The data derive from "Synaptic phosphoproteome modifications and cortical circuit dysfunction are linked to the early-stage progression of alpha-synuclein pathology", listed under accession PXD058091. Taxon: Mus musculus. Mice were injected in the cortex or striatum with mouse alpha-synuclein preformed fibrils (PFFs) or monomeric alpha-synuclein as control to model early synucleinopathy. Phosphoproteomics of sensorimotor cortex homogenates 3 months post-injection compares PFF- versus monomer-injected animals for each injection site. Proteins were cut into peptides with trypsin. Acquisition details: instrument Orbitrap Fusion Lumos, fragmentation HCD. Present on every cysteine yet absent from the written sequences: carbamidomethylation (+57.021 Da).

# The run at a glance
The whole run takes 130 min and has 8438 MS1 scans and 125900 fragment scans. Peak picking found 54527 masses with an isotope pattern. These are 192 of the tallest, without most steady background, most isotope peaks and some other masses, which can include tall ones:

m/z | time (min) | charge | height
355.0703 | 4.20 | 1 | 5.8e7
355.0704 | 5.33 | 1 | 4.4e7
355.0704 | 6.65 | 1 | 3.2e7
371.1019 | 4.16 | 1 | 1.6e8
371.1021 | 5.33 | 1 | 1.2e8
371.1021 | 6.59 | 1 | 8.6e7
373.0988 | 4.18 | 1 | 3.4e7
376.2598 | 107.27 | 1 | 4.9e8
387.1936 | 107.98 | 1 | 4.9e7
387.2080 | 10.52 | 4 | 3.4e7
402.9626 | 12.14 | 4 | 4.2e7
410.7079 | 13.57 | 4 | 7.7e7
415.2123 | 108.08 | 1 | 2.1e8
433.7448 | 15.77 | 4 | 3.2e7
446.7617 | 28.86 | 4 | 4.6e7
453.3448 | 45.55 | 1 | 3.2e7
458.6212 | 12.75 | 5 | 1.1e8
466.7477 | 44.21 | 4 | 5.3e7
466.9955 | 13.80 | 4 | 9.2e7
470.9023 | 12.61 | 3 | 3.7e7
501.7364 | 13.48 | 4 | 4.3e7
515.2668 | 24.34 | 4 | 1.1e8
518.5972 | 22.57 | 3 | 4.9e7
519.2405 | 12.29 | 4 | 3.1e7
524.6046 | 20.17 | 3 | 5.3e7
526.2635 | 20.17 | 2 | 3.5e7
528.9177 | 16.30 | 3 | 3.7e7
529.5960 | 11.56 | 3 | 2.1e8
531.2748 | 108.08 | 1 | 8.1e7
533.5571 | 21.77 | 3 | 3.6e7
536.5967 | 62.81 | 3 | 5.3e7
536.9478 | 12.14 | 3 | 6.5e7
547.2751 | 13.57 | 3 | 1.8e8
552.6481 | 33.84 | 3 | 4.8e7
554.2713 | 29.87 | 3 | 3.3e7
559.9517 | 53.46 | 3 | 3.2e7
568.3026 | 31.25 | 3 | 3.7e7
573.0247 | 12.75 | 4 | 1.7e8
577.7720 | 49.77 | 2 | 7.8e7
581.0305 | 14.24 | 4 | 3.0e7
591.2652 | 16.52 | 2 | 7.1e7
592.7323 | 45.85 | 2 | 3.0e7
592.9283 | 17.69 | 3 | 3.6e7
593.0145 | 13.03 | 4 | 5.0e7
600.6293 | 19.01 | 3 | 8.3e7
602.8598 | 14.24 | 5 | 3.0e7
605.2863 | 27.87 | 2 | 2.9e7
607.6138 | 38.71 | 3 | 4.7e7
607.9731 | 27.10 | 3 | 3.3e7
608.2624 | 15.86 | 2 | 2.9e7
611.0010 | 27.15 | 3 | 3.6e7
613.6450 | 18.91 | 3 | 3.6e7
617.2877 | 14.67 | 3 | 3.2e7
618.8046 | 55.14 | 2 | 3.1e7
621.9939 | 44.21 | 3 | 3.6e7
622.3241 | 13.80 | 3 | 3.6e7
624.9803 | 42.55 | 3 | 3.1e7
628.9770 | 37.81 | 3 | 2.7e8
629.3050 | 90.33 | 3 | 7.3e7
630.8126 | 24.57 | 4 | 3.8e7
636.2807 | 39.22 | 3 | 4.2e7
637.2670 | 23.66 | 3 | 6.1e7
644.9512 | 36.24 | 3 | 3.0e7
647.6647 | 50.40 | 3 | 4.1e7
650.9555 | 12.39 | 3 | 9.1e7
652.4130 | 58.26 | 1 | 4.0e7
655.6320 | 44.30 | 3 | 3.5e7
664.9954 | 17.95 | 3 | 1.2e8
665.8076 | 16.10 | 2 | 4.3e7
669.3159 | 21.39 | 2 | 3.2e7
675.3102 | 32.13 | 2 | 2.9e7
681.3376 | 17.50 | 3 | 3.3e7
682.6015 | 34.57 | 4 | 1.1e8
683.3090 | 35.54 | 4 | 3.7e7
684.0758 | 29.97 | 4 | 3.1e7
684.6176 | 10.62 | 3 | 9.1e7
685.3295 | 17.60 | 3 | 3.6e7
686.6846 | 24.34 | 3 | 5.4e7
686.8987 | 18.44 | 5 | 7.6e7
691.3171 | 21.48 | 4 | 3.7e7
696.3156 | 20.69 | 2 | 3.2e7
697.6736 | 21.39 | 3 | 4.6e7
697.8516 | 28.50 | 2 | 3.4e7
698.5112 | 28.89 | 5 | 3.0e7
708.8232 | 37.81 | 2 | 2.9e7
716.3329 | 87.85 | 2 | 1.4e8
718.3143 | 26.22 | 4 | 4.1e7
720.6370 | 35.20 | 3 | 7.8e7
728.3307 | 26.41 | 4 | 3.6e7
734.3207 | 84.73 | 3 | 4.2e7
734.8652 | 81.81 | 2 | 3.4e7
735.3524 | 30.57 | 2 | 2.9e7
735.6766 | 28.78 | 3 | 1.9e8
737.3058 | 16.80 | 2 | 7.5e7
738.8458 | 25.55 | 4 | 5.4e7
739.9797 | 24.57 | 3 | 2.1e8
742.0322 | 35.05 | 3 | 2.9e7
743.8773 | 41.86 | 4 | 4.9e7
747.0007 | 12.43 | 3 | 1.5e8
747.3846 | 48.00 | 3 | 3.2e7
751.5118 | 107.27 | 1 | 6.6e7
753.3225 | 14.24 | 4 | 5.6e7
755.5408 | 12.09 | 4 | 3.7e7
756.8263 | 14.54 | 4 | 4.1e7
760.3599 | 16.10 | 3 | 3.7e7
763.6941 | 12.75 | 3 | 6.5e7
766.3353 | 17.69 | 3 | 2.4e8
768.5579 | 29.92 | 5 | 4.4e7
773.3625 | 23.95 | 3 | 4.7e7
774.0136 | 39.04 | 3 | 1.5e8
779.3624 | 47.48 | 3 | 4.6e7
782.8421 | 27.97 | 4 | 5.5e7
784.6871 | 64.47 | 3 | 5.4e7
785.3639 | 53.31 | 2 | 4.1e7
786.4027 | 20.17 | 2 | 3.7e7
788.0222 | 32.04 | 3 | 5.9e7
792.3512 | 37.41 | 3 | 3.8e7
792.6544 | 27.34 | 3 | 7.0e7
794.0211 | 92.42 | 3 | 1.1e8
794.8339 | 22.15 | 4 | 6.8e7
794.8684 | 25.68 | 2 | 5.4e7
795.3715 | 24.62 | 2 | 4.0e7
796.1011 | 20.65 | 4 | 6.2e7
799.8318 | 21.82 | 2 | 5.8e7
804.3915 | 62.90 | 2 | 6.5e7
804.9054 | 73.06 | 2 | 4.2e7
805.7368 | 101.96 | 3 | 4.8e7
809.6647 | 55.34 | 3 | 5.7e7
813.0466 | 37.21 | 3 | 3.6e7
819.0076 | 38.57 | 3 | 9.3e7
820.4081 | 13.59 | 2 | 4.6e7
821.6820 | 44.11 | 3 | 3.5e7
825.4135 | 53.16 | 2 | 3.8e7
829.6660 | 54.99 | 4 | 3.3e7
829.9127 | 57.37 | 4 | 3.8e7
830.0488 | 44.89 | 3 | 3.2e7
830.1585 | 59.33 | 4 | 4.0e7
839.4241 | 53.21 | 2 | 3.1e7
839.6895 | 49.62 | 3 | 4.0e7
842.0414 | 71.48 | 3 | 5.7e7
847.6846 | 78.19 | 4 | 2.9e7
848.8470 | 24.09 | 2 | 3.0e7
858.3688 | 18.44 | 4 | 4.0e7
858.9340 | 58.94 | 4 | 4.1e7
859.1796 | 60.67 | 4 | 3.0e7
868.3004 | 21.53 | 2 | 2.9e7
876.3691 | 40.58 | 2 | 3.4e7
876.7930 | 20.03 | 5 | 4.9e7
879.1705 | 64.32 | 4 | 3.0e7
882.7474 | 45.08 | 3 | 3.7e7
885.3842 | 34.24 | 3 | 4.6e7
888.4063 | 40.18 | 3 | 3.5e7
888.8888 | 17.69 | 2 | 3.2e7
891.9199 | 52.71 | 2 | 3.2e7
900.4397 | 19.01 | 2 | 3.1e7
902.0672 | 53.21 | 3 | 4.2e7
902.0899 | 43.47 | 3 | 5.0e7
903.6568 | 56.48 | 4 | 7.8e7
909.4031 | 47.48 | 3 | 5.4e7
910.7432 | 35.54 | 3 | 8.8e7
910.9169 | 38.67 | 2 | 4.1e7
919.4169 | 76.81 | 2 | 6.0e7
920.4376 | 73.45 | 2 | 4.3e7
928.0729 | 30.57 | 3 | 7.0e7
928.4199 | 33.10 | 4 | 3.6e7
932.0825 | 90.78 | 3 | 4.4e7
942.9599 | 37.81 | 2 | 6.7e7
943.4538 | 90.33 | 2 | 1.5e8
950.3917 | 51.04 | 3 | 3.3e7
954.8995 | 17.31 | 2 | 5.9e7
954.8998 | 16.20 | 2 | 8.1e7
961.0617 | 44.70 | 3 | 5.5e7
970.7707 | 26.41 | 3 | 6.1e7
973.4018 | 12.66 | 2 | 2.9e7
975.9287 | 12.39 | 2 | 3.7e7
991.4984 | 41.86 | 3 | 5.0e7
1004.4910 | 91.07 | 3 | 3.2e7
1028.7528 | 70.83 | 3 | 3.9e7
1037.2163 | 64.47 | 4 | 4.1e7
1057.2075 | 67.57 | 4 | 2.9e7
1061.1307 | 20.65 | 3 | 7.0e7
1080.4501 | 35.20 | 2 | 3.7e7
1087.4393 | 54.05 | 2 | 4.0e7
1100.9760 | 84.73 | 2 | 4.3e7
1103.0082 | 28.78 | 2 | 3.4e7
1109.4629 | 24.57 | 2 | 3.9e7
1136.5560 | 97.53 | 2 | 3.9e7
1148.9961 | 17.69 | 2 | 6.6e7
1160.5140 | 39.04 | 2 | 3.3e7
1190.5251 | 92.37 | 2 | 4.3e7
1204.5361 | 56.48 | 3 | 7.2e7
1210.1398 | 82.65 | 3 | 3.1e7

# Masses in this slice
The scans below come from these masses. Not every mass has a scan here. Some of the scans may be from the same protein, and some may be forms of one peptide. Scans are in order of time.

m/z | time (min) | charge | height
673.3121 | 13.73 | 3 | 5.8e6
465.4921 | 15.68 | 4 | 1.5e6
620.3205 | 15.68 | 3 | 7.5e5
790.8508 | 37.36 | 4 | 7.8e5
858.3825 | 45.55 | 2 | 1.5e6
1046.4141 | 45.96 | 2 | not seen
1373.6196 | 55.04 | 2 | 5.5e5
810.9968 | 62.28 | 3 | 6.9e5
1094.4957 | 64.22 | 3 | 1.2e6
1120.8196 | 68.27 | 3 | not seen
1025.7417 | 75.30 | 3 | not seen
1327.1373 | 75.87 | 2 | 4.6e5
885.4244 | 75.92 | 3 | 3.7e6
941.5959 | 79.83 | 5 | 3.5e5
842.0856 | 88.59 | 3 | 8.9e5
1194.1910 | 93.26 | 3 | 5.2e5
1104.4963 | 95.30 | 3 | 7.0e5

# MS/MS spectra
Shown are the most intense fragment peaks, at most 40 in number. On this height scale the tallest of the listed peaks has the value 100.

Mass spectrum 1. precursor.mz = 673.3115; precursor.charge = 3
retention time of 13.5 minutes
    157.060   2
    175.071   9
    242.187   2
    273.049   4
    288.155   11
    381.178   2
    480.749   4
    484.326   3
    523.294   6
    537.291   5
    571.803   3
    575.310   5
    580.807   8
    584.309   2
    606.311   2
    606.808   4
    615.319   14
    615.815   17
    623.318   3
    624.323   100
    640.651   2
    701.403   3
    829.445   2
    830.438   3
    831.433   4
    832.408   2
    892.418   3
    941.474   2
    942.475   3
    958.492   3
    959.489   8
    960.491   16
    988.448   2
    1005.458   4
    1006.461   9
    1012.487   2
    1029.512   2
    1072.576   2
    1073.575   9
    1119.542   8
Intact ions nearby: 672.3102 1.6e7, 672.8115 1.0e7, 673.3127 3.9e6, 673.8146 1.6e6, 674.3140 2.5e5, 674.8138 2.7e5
Proposed peptide: no reliable match

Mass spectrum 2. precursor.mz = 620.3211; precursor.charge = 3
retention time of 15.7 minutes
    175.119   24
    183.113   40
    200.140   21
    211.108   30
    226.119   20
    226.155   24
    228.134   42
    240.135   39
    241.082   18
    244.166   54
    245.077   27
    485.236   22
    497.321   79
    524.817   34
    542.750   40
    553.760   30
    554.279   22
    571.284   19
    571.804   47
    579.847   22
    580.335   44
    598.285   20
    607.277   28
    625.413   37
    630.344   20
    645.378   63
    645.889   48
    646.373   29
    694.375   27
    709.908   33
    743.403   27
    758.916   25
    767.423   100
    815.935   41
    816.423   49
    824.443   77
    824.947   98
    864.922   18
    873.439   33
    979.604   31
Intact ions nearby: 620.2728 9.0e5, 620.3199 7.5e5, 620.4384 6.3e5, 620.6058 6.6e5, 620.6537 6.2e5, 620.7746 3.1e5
Proposed peptide: LNDELQS[Phospho]PEKKPRPK [0.99]
Source protein: 480-kDa ankyrinG (Ank3, W6PPR4)
Identified fragments:
y2 244.17
y4 497.32
y5 625.41
y8 979.60
y11^2 694.38
y13^2 816.42
y14^2 873.44
b2 228.13
y2-18 226.16
y9-98^2 524.82
y11-98^2 645.38
y12-98^2 709.91
y13-98^2 767.42
y14-98^2 824.44
y14-17^2 864.92
b2-17 211.11
a2 200.14
internal DE 245.08
y14-98^2 iso1 824.95

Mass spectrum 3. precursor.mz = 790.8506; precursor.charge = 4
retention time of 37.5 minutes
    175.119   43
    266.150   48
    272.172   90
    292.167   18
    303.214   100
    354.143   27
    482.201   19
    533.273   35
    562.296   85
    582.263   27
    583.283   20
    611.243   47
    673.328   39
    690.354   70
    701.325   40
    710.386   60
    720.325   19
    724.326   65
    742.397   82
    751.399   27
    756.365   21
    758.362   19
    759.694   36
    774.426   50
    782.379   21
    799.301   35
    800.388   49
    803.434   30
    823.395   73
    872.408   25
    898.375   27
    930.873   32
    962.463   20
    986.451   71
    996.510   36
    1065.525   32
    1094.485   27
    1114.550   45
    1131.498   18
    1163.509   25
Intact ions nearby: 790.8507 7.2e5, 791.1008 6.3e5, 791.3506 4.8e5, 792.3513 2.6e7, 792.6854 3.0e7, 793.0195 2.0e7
Proposed peptide: LDVS[Phospho]HSDTEESVTDHAGPPSSELQGSDKR [0.15] / LDVSHS[Phospho]DTEESVTDHAGPPSSELQGSDKR [0.15] / LDVSHSDTEES[Phospho]VTDHAGPPSSELQGSDKR [0.15] / LDVSHSDT[Phospho]EESVTDHAGPPSSELQGSDKR [0.10]
Localization is not certain.
Source protein: 480-kDa ankyrinG (Ank3, W6PPR4), if the peptide is right
Identified fragments for the first candidate:
y1 175.12
y2 303.21
y5 562.30
y6 690.35
y7 803.43
b17^2 930.87
y6-17 673.33
internal TDH 354.14

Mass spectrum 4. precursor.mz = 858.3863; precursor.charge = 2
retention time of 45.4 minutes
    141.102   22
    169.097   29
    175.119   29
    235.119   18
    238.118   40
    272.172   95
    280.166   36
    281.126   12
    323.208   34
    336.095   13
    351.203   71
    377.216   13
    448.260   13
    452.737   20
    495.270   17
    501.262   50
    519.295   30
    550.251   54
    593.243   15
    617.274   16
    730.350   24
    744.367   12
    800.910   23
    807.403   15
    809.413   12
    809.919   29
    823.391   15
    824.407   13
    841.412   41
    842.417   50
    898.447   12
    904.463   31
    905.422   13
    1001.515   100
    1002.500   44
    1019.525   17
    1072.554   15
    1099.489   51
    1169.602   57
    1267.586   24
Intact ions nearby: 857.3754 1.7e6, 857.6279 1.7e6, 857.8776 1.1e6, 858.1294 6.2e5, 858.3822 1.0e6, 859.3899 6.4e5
Proposed peptide: APS[Phospho]LPAPPPSGAPGS[Phospho]PR [0.99]
Source protein: Ankyrin repeat domain 34A (Ankrd34a, B2RW11)
Identified fragments:
y1 175.12
y2 272.17
y5 593.24
y11 1099.49
y11^2 550.25
y13 1267.59
b2 169.10
b3 336.10
b6 617.27
y5-98 495.27
y9-98 807.40
y10-98 904.46
y10-98^2 452.74
y11-98 1001.52
y11-98^2 501.26
y12-98 1072.55
y13-98 1169.60
b3-98 238.12
b4-98 351.20
b5-98 448.26
b6-98 519.30
a2 141.10

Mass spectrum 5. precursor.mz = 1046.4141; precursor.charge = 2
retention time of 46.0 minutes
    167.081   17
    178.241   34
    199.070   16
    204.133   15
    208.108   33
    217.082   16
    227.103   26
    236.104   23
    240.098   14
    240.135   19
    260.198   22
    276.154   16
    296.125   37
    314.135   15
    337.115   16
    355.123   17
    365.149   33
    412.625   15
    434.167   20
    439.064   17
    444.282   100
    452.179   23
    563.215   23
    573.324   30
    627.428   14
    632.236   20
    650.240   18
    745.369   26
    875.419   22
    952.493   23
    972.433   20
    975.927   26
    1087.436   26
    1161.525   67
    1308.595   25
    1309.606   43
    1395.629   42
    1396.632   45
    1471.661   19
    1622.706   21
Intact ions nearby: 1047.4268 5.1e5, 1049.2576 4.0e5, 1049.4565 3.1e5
Proposed peptide: ESSS[Phospho]PESFGTEEGDEPSLK [0.70] / ESS[Phospho]SPESFGTEEGDEPSLK [0.20]
Localization is not certain.
Source protein: E3 ubiquitin-protein ligase MGRN1 (Mgrn1, Q9D074)
Identified fragments for the first candidate:
y2 260.20
y4 444.28
y5 573.32
y7 745.37
y11 1161.53
y12 1308.60
y13 1395.63
b2 217.08
b2-18 199.07
internal PES-18 296.13
internal PES 314.14
y13 iso1 1396.63

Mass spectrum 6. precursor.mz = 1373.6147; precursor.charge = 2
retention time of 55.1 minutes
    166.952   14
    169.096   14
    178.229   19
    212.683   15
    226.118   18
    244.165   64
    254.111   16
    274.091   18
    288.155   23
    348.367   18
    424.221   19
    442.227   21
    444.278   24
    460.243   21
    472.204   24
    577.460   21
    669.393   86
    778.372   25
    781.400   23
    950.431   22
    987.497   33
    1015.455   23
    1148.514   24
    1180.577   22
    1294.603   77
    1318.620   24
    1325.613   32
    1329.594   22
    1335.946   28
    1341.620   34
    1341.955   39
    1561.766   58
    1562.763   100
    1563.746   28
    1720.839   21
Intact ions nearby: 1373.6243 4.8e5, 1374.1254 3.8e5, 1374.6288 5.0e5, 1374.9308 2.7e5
Proposed peptide: TASISSS[Phospho]PSEGTPAVGSYGCTPQSLPK [0.45] / TASISSSPSEGT[Phospho]PAVGSYGCTPQSLPK [0.15] / TASISSSPS[Phospho]EGTPAVGSYGCTPQSLPK [0.10] / TASISS[Phospho]SPSEGTPAVGSYGCTPQSLPK [0.05]
Localization is not certain.
Source protein: La-related protein 1 (Larp1, Q6ZQ58), if the peptide is right
Identified fragments for the first candidate:
y2 244.17
y4 444.28
y6 669.39
y9 987.50
y12 1294.60
y15 1561.77
y15^2 781.40
b5 460.24
b5-18 442.23
internal SIS 288.16
internal PSEGT 472.20
y15 iso1 1562.76

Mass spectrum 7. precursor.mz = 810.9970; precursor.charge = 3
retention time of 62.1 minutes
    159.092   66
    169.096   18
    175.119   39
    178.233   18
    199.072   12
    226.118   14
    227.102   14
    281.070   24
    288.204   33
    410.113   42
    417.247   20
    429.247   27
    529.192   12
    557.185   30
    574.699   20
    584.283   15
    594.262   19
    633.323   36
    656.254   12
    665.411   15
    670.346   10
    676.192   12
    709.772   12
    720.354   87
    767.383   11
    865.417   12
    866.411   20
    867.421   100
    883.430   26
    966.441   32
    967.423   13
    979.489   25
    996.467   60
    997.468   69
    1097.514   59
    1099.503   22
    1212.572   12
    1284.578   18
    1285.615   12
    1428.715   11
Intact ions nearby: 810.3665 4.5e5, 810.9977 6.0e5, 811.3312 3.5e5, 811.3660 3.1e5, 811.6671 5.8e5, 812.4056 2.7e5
Proposed peptide: SDKGHS[Phospho]PEDDWTEFSSEEIR [0.75] / S[Phospho]DKGHSPEDDWTEFSSEEIR [0.25]
Localization is not certain.
Source protein: 480-kDa ankyrinG (Ank3, W6PPR4)
Identified fragments for the first candidate:
y1 175.12
y2 288.20
y3 417.25
y5 633.32
y6 720.35
y7 867.42
y8 996.47
y9 1097.51
b10^2 574.70
b6-98 594.26
internal PE 227.10
Imm-W 159.09
y8 iso1 997.47

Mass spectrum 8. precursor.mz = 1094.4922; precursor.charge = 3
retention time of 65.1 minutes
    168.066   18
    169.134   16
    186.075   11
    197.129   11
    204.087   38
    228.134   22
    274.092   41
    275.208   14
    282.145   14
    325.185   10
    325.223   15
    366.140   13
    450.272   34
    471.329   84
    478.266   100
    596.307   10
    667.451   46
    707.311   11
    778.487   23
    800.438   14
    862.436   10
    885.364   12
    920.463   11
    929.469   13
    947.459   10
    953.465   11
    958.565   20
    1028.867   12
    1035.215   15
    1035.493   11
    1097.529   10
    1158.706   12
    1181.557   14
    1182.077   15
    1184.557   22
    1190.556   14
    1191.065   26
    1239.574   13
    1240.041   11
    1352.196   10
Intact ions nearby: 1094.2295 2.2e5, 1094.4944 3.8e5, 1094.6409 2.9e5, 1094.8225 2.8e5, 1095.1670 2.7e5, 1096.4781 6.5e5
Proposed peptide: VQPPS[Phospho]PVPPGAEASDSS[Phospho]DDESLYQPVPVKK via the M+1 peak [0.10] / VQPPS[Phospho]PVPPGAEASDS[Phospho]SDDESLYQPVPVKK via the M+1 peak [0.10] / VQPPS[Phospho]PVPPGAEAS[Phospho]DSSDDESLYQPVPVKK via the M+1 peak [0.10] / VQPPSPVPPGAEAS[Phospho]DSS[Phospho]DDESLYQPVPVKK via the M+1 peak [0.05]
Localization is not certain.
Source protein: 480-kDa ankyrinG (Ank3, W6PPR4), if the peptide is right
Identified fragments for the first candidate:
y2 275.21
y4 471.33
y6 667.45
y8 958.57
b2 228.13
b3 325.19
y7-17 778.49
y23-17^2 1240.04
internal PVK 325.22

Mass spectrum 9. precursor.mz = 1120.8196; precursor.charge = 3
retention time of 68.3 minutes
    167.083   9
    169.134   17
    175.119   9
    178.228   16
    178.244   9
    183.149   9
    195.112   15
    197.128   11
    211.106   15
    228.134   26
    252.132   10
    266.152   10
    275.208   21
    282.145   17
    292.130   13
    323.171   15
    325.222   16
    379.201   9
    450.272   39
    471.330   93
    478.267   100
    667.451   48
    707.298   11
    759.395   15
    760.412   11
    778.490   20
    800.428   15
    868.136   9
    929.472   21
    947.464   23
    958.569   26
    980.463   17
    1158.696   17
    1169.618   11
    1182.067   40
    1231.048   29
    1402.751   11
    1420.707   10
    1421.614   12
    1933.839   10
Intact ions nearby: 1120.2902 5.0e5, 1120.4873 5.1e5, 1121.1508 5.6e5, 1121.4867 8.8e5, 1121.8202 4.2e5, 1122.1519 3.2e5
Proposed peptide: VQPPS[Phospho]PVPPGAEAS[Phospho]DS[Phospho]SDDESLYQPVPVKK [0.30] / VQPPS[Phospho]PVPPGAEAS[Phospho]DSS[Phospho]DDESLYQPVPVKK [0.30] / VQPPS[Phospho]PVPPGAEASDS[Phospho]S[Phospho]DDESLYQPVPVKK [0.20]
Localization is not certain.
Source protein: 480-kDa ankyrinG (Ank3, W6PPR4), if the peptide is right
Identified fragments for the first candidate:
y2 275.21
y4 471.33
y6 667.45
y8 958.57
y10 1158.70
y12 1402.75
y13^2 759.40
b2 228.13
y7-17 778.49
b2-17 211.11
internal PPG 252.13
internal QPP 323.17
internal PVK 325.22

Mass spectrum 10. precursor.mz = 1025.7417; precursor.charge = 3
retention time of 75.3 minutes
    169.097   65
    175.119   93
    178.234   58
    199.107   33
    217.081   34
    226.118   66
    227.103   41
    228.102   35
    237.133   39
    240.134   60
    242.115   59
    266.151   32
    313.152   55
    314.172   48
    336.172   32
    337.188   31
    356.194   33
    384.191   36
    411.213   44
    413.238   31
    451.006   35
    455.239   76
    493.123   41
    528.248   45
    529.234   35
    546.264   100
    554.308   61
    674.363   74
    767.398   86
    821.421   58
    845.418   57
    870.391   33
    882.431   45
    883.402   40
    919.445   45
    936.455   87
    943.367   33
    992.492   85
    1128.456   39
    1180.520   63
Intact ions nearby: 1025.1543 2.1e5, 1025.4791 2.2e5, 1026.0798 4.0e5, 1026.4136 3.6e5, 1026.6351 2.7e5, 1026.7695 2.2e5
Proposed peptide: unknown

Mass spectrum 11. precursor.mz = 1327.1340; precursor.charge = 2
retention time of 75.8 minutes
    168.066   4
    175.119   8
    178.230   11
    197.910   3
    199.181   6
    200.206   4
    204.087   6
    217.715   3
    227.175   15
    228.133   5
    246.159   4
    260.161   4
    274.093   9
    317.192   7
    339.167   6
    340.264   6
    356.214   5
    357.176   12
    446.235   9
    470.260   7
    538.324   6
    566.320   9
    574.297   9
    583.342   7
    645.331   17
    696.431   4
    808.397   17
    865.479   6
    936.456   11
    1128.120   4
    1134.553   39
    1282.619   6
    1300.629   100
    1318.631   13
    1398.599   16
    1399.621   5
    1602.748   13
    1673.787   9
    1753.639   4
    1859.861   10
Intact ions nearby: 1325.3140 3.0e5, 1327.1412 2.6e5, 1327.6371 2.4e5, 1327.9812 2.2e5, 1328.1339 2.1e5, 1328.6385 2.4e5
Proposed peptide: ILLENLGEASSQPS[Phospho]PTQYAQEAAR [0.98]
Source protein: Intermembrane lipid transfer protein VPS13C (Vps13c, Q8BX70)
Identified fragments:
y1 175.12
y2 246.16
y3 317.19
y4 446.24
y5 574.30
y6 645.33
y7 808.40
y8 936.46
y10 1134.55
y12 1398.60
b2 227.18
b3 340.26
b5 583.34
b6 696.43
y12-98 1300.63
y15-98 1602.75
y16-98 1673.79
y18-98 1859.86
b5-17 566.32
b8-17 865.48
a2 199.18
prec-17^2 1318.63
internal NL 228.13
internal LEN-18 339.17
internal LEN 357.18
internal LLEN 470.26

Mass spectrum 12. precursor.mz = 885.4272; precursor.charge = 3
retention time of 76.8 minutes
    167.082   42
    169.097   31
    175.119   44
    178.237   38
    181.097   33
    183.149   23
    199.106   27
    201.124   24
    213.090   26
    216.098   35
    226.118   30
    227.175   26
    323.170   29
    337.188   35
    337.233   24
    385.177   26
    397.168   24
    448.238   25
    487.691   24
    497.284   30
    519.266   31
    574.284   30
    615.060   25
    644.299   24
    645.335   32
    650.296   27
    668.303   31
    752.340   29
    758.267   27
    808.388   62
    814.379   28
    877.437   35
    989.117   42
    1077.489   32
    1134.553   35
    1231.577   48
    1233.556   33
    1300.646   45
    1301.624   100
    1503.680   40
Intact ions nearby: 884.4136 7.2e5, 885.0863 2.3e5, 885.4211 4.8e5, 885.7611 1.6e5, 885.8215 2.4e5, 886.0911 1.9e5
Proposed peptide: ILLENLGEASSQPS[Phospho]PTQYAQEAAR via the M+1 peak [0.85]
Source protein: Intermembrane lipid transfer protein VPS13C (Vps13c, Q8BX70)
Identified fragments:
y1 175.12
y5 574.28
y6 645.34
y6^2 323.17
y7 808.39
y10 1134.55
b2 227.18
y12-98 1300.65

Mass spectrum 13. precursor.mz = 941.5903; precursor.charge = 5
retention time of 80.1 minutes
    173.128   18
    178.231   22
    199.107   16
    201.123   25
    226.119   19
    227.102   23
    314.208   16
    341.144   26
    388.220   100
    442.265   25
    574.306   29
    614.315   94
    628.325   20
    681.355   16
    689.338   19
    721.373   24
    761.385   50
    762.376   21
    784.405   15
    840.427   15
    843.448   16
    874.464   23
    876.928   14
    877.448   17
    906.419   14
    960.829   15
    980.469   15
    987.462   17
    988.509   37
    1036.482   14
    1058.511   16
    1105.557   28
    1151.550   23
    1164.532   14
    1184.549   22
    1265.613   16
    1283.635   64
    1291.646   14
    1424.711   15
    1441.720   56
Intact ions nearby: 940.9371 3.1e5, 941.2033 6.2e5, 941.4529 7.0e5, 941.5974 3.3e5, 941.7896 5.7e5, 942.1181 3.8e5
Proposed peptide: unidentified

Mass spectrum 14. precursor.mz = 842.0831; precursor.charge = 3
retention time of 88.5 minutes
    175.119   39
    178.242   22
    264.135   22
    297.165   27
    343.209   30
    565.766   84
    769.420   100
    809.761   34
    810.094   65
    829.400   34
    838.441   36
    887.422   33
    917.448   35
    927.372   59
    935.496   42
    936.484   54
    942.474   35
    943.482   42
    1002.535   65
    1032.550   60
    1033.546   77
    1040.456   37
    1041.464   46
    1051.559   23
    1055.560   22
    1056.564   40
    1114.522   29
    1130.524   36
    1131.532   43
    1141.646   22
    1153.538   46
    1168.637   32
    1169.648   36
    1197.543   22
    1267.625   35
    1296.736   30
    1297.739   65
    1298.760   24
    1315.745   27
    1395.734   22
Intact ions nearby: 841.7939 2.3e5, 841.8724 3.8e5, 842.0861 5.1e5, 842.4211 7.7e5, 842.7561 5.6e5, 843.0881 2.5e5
Proposed peptide: RAS[Phospho]GQAFELILKPPS[Phospho]PISEAPR [0.99]
Source protein: Stathmin-2 (Stmn2, P55821)
Identified fragments:
y1 175.12
y3 343.21
y7 769.42
y10 1130.52
y10^2 565.77
b8 927.37
b9 1040.46
b10 1153.54
y8-98 838.44
y9-98 935.50
y10-98 1032.55
b3-98 297.17
b8-98 829.40
b9-98 942.47
b10-98 1055.56
b11-98 1168.64
b12-98 1296.74
b9-98 iso1 943.48
y10-98 iso1 1033.55
b9 iso1 1041.46
y10 iso1 1131.53
b11-98 iso1 1169.65

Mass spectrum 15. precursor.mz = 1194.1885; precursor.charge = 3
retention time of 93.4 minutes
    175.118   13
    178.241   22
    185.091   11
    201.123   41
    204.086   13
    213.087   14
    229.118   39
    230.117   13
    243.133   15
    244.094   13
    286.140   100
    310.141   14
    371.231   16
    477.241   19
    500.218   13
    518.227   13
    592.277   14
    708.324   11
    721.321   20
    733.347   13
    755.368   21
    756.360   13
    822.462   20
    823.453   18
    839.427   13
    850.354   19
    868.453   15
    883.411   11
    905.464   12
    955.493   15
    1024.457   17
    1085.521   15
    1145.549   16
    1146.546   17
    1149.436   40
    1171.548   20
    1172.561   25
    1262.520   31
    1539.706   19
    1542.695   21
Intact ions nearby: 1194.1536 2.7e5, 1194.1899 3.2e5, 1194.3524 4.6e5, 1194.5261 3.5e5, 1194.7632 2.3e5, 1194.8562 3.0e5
Proposed peptide: DLGLPPDSASTVLSSELESSSFIDS[Phospho]DEEDNTSR via the M+1 peak [0.90]
Source protein: Segment polarity protein dishevelled homolog DVL-1 (Dvl1, P51141)
Identified fragments:
y1 175.12
y4 477.24
y7 850.35
b2 229.12
b3 286.14
y4-18^2 230.12
y10-98 1149.44
y11-98 1262.52
a2 201.12
internal PD-28 185.09
internal PD 213.09
internal EL 243.13
internal PPD 310.14

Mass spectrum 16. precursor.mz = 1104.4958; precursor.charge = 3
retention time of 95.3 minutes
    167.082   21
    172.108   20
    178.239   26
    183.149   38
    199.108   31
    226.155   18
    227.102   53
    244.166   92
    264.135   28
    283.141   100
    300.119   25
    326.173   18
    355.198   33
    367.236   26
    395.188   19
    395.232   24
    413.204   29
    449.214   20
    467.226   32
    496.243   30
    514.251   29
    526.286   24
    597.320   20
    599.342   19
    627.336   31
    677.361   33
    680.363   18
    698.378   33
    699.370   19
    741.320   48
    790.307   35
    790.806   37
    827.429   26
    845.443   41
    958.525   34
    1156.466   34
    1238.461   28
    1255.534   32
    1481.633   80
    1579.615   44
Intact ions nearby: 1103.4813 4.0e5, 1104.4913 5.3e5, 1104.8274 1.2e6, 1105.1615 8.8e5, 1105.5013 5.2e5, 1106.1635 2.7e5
Proposed peptide: TPDSLIAFIPGQPSPIPEVS[Phospho]EES[Phospho]EEEEPK [0.90]
Source protein: 480-kDa ankyrinG (Ank3, W6PPR4)
Identified fragments:
y2 244.17
b2 199.11
b5 514.25
b6 627.34
b7 698.38
b8 845.44
b9 958.53
y2-18 226.16
y3-18 355.20
y13-98 1579.62
y13-98^2 790.31
b5-18 496.24
b7-18 680.36
b8-18 827.43
a6 599.34
internal PGQ 283.14
internal PDS 300.12
internal PEV 326.17
internal PSPI 395.23
internal PDSL 413.20
internal PGQPS 467.23
internal PDSLI 526.29
internal PDSLIA 597.32
y13-98^2 iso1 790.81

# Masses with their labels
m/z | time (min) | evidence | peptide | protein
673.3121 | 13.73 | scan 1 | unlabelled | -
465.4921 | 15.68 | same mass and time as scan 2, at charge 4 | LNDELQS[Phospho]PEKKPRPK | Ank3
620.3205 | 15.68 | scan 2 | LNDELQS[Phospho]PEKKPRPK | Ank3
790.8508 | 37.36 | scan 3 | LDVS[Phospho]HSDTEESVTDHAGPPSSELQGSDKR (only a guess) | Ank3, if the peptide is right
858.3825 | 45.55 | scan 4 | APS[Phospho]LPAPPPSGAPGS[Phospho]PR | Ankrd34a
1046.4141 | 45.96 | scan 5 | ESSS[Phospho]PESFGTEEGDEPSLK (site uncertain) | Mgrn1
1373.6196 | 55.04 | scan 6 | TASISSS[Phospho]PSEGTPAVGSYGCTPQSLPK (only a guess) | Larp1, if the peptide is right
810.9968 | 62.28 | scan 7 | SDKGHS[Phospho]PEDDWTEFSSEEIR (site uncertain) | Ank3
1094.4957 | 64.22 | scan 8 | VQPPS[Phospho]PVPPGAEASDSS[Phospho]DDESLYQPVPVKK via the M+1 peak (only a guess) | Ank3, if the peptide is right
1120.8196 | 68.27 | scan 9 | VQPPS[Phospho]PVPPGAEAS[Phospho]DS[Phospho]SDDESLYQPVPVKK (only a guess) | Ank3, if the peptide is right
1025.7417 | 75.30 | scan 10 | unlabelled | -
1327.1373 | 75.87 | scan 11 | ILLENLGEASSQPS[Phospho]PTQYAQEAAR | Vps13c
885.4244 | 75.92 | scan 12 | ILLENLGEASSQPS[Phospho]PTQYAQEAAR via the M+1 peak | Vps13c
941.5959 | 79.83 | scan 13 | unlabelled | -
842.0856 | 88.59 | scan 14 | RAS[Phospho]GQAFELILKPPS[Phospho]PISEAPR | Stmn2
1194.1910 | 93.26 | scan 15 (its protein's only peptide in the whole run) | DLGLPPDSASTVLSSELESSSFIDS[Phospho]DEEDNTSR via the M+1 peak | Dvl1 (rests on one peptide)
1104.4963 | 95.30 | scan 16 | TPDSLIAFIPGQPSPIPEVS[Phospho]EES[Phospho]EEEEPK | Ank3

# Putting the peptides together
- Scans 2, 7 and 16: 3 peptides of 480-kDa ankyrinG (Ank3, W6PPR4). These scans cover residues 1978-1997, 2592-2606 and 3165-3193 of its 4332 residues. Scans 3, 8 and 9 may belong here too.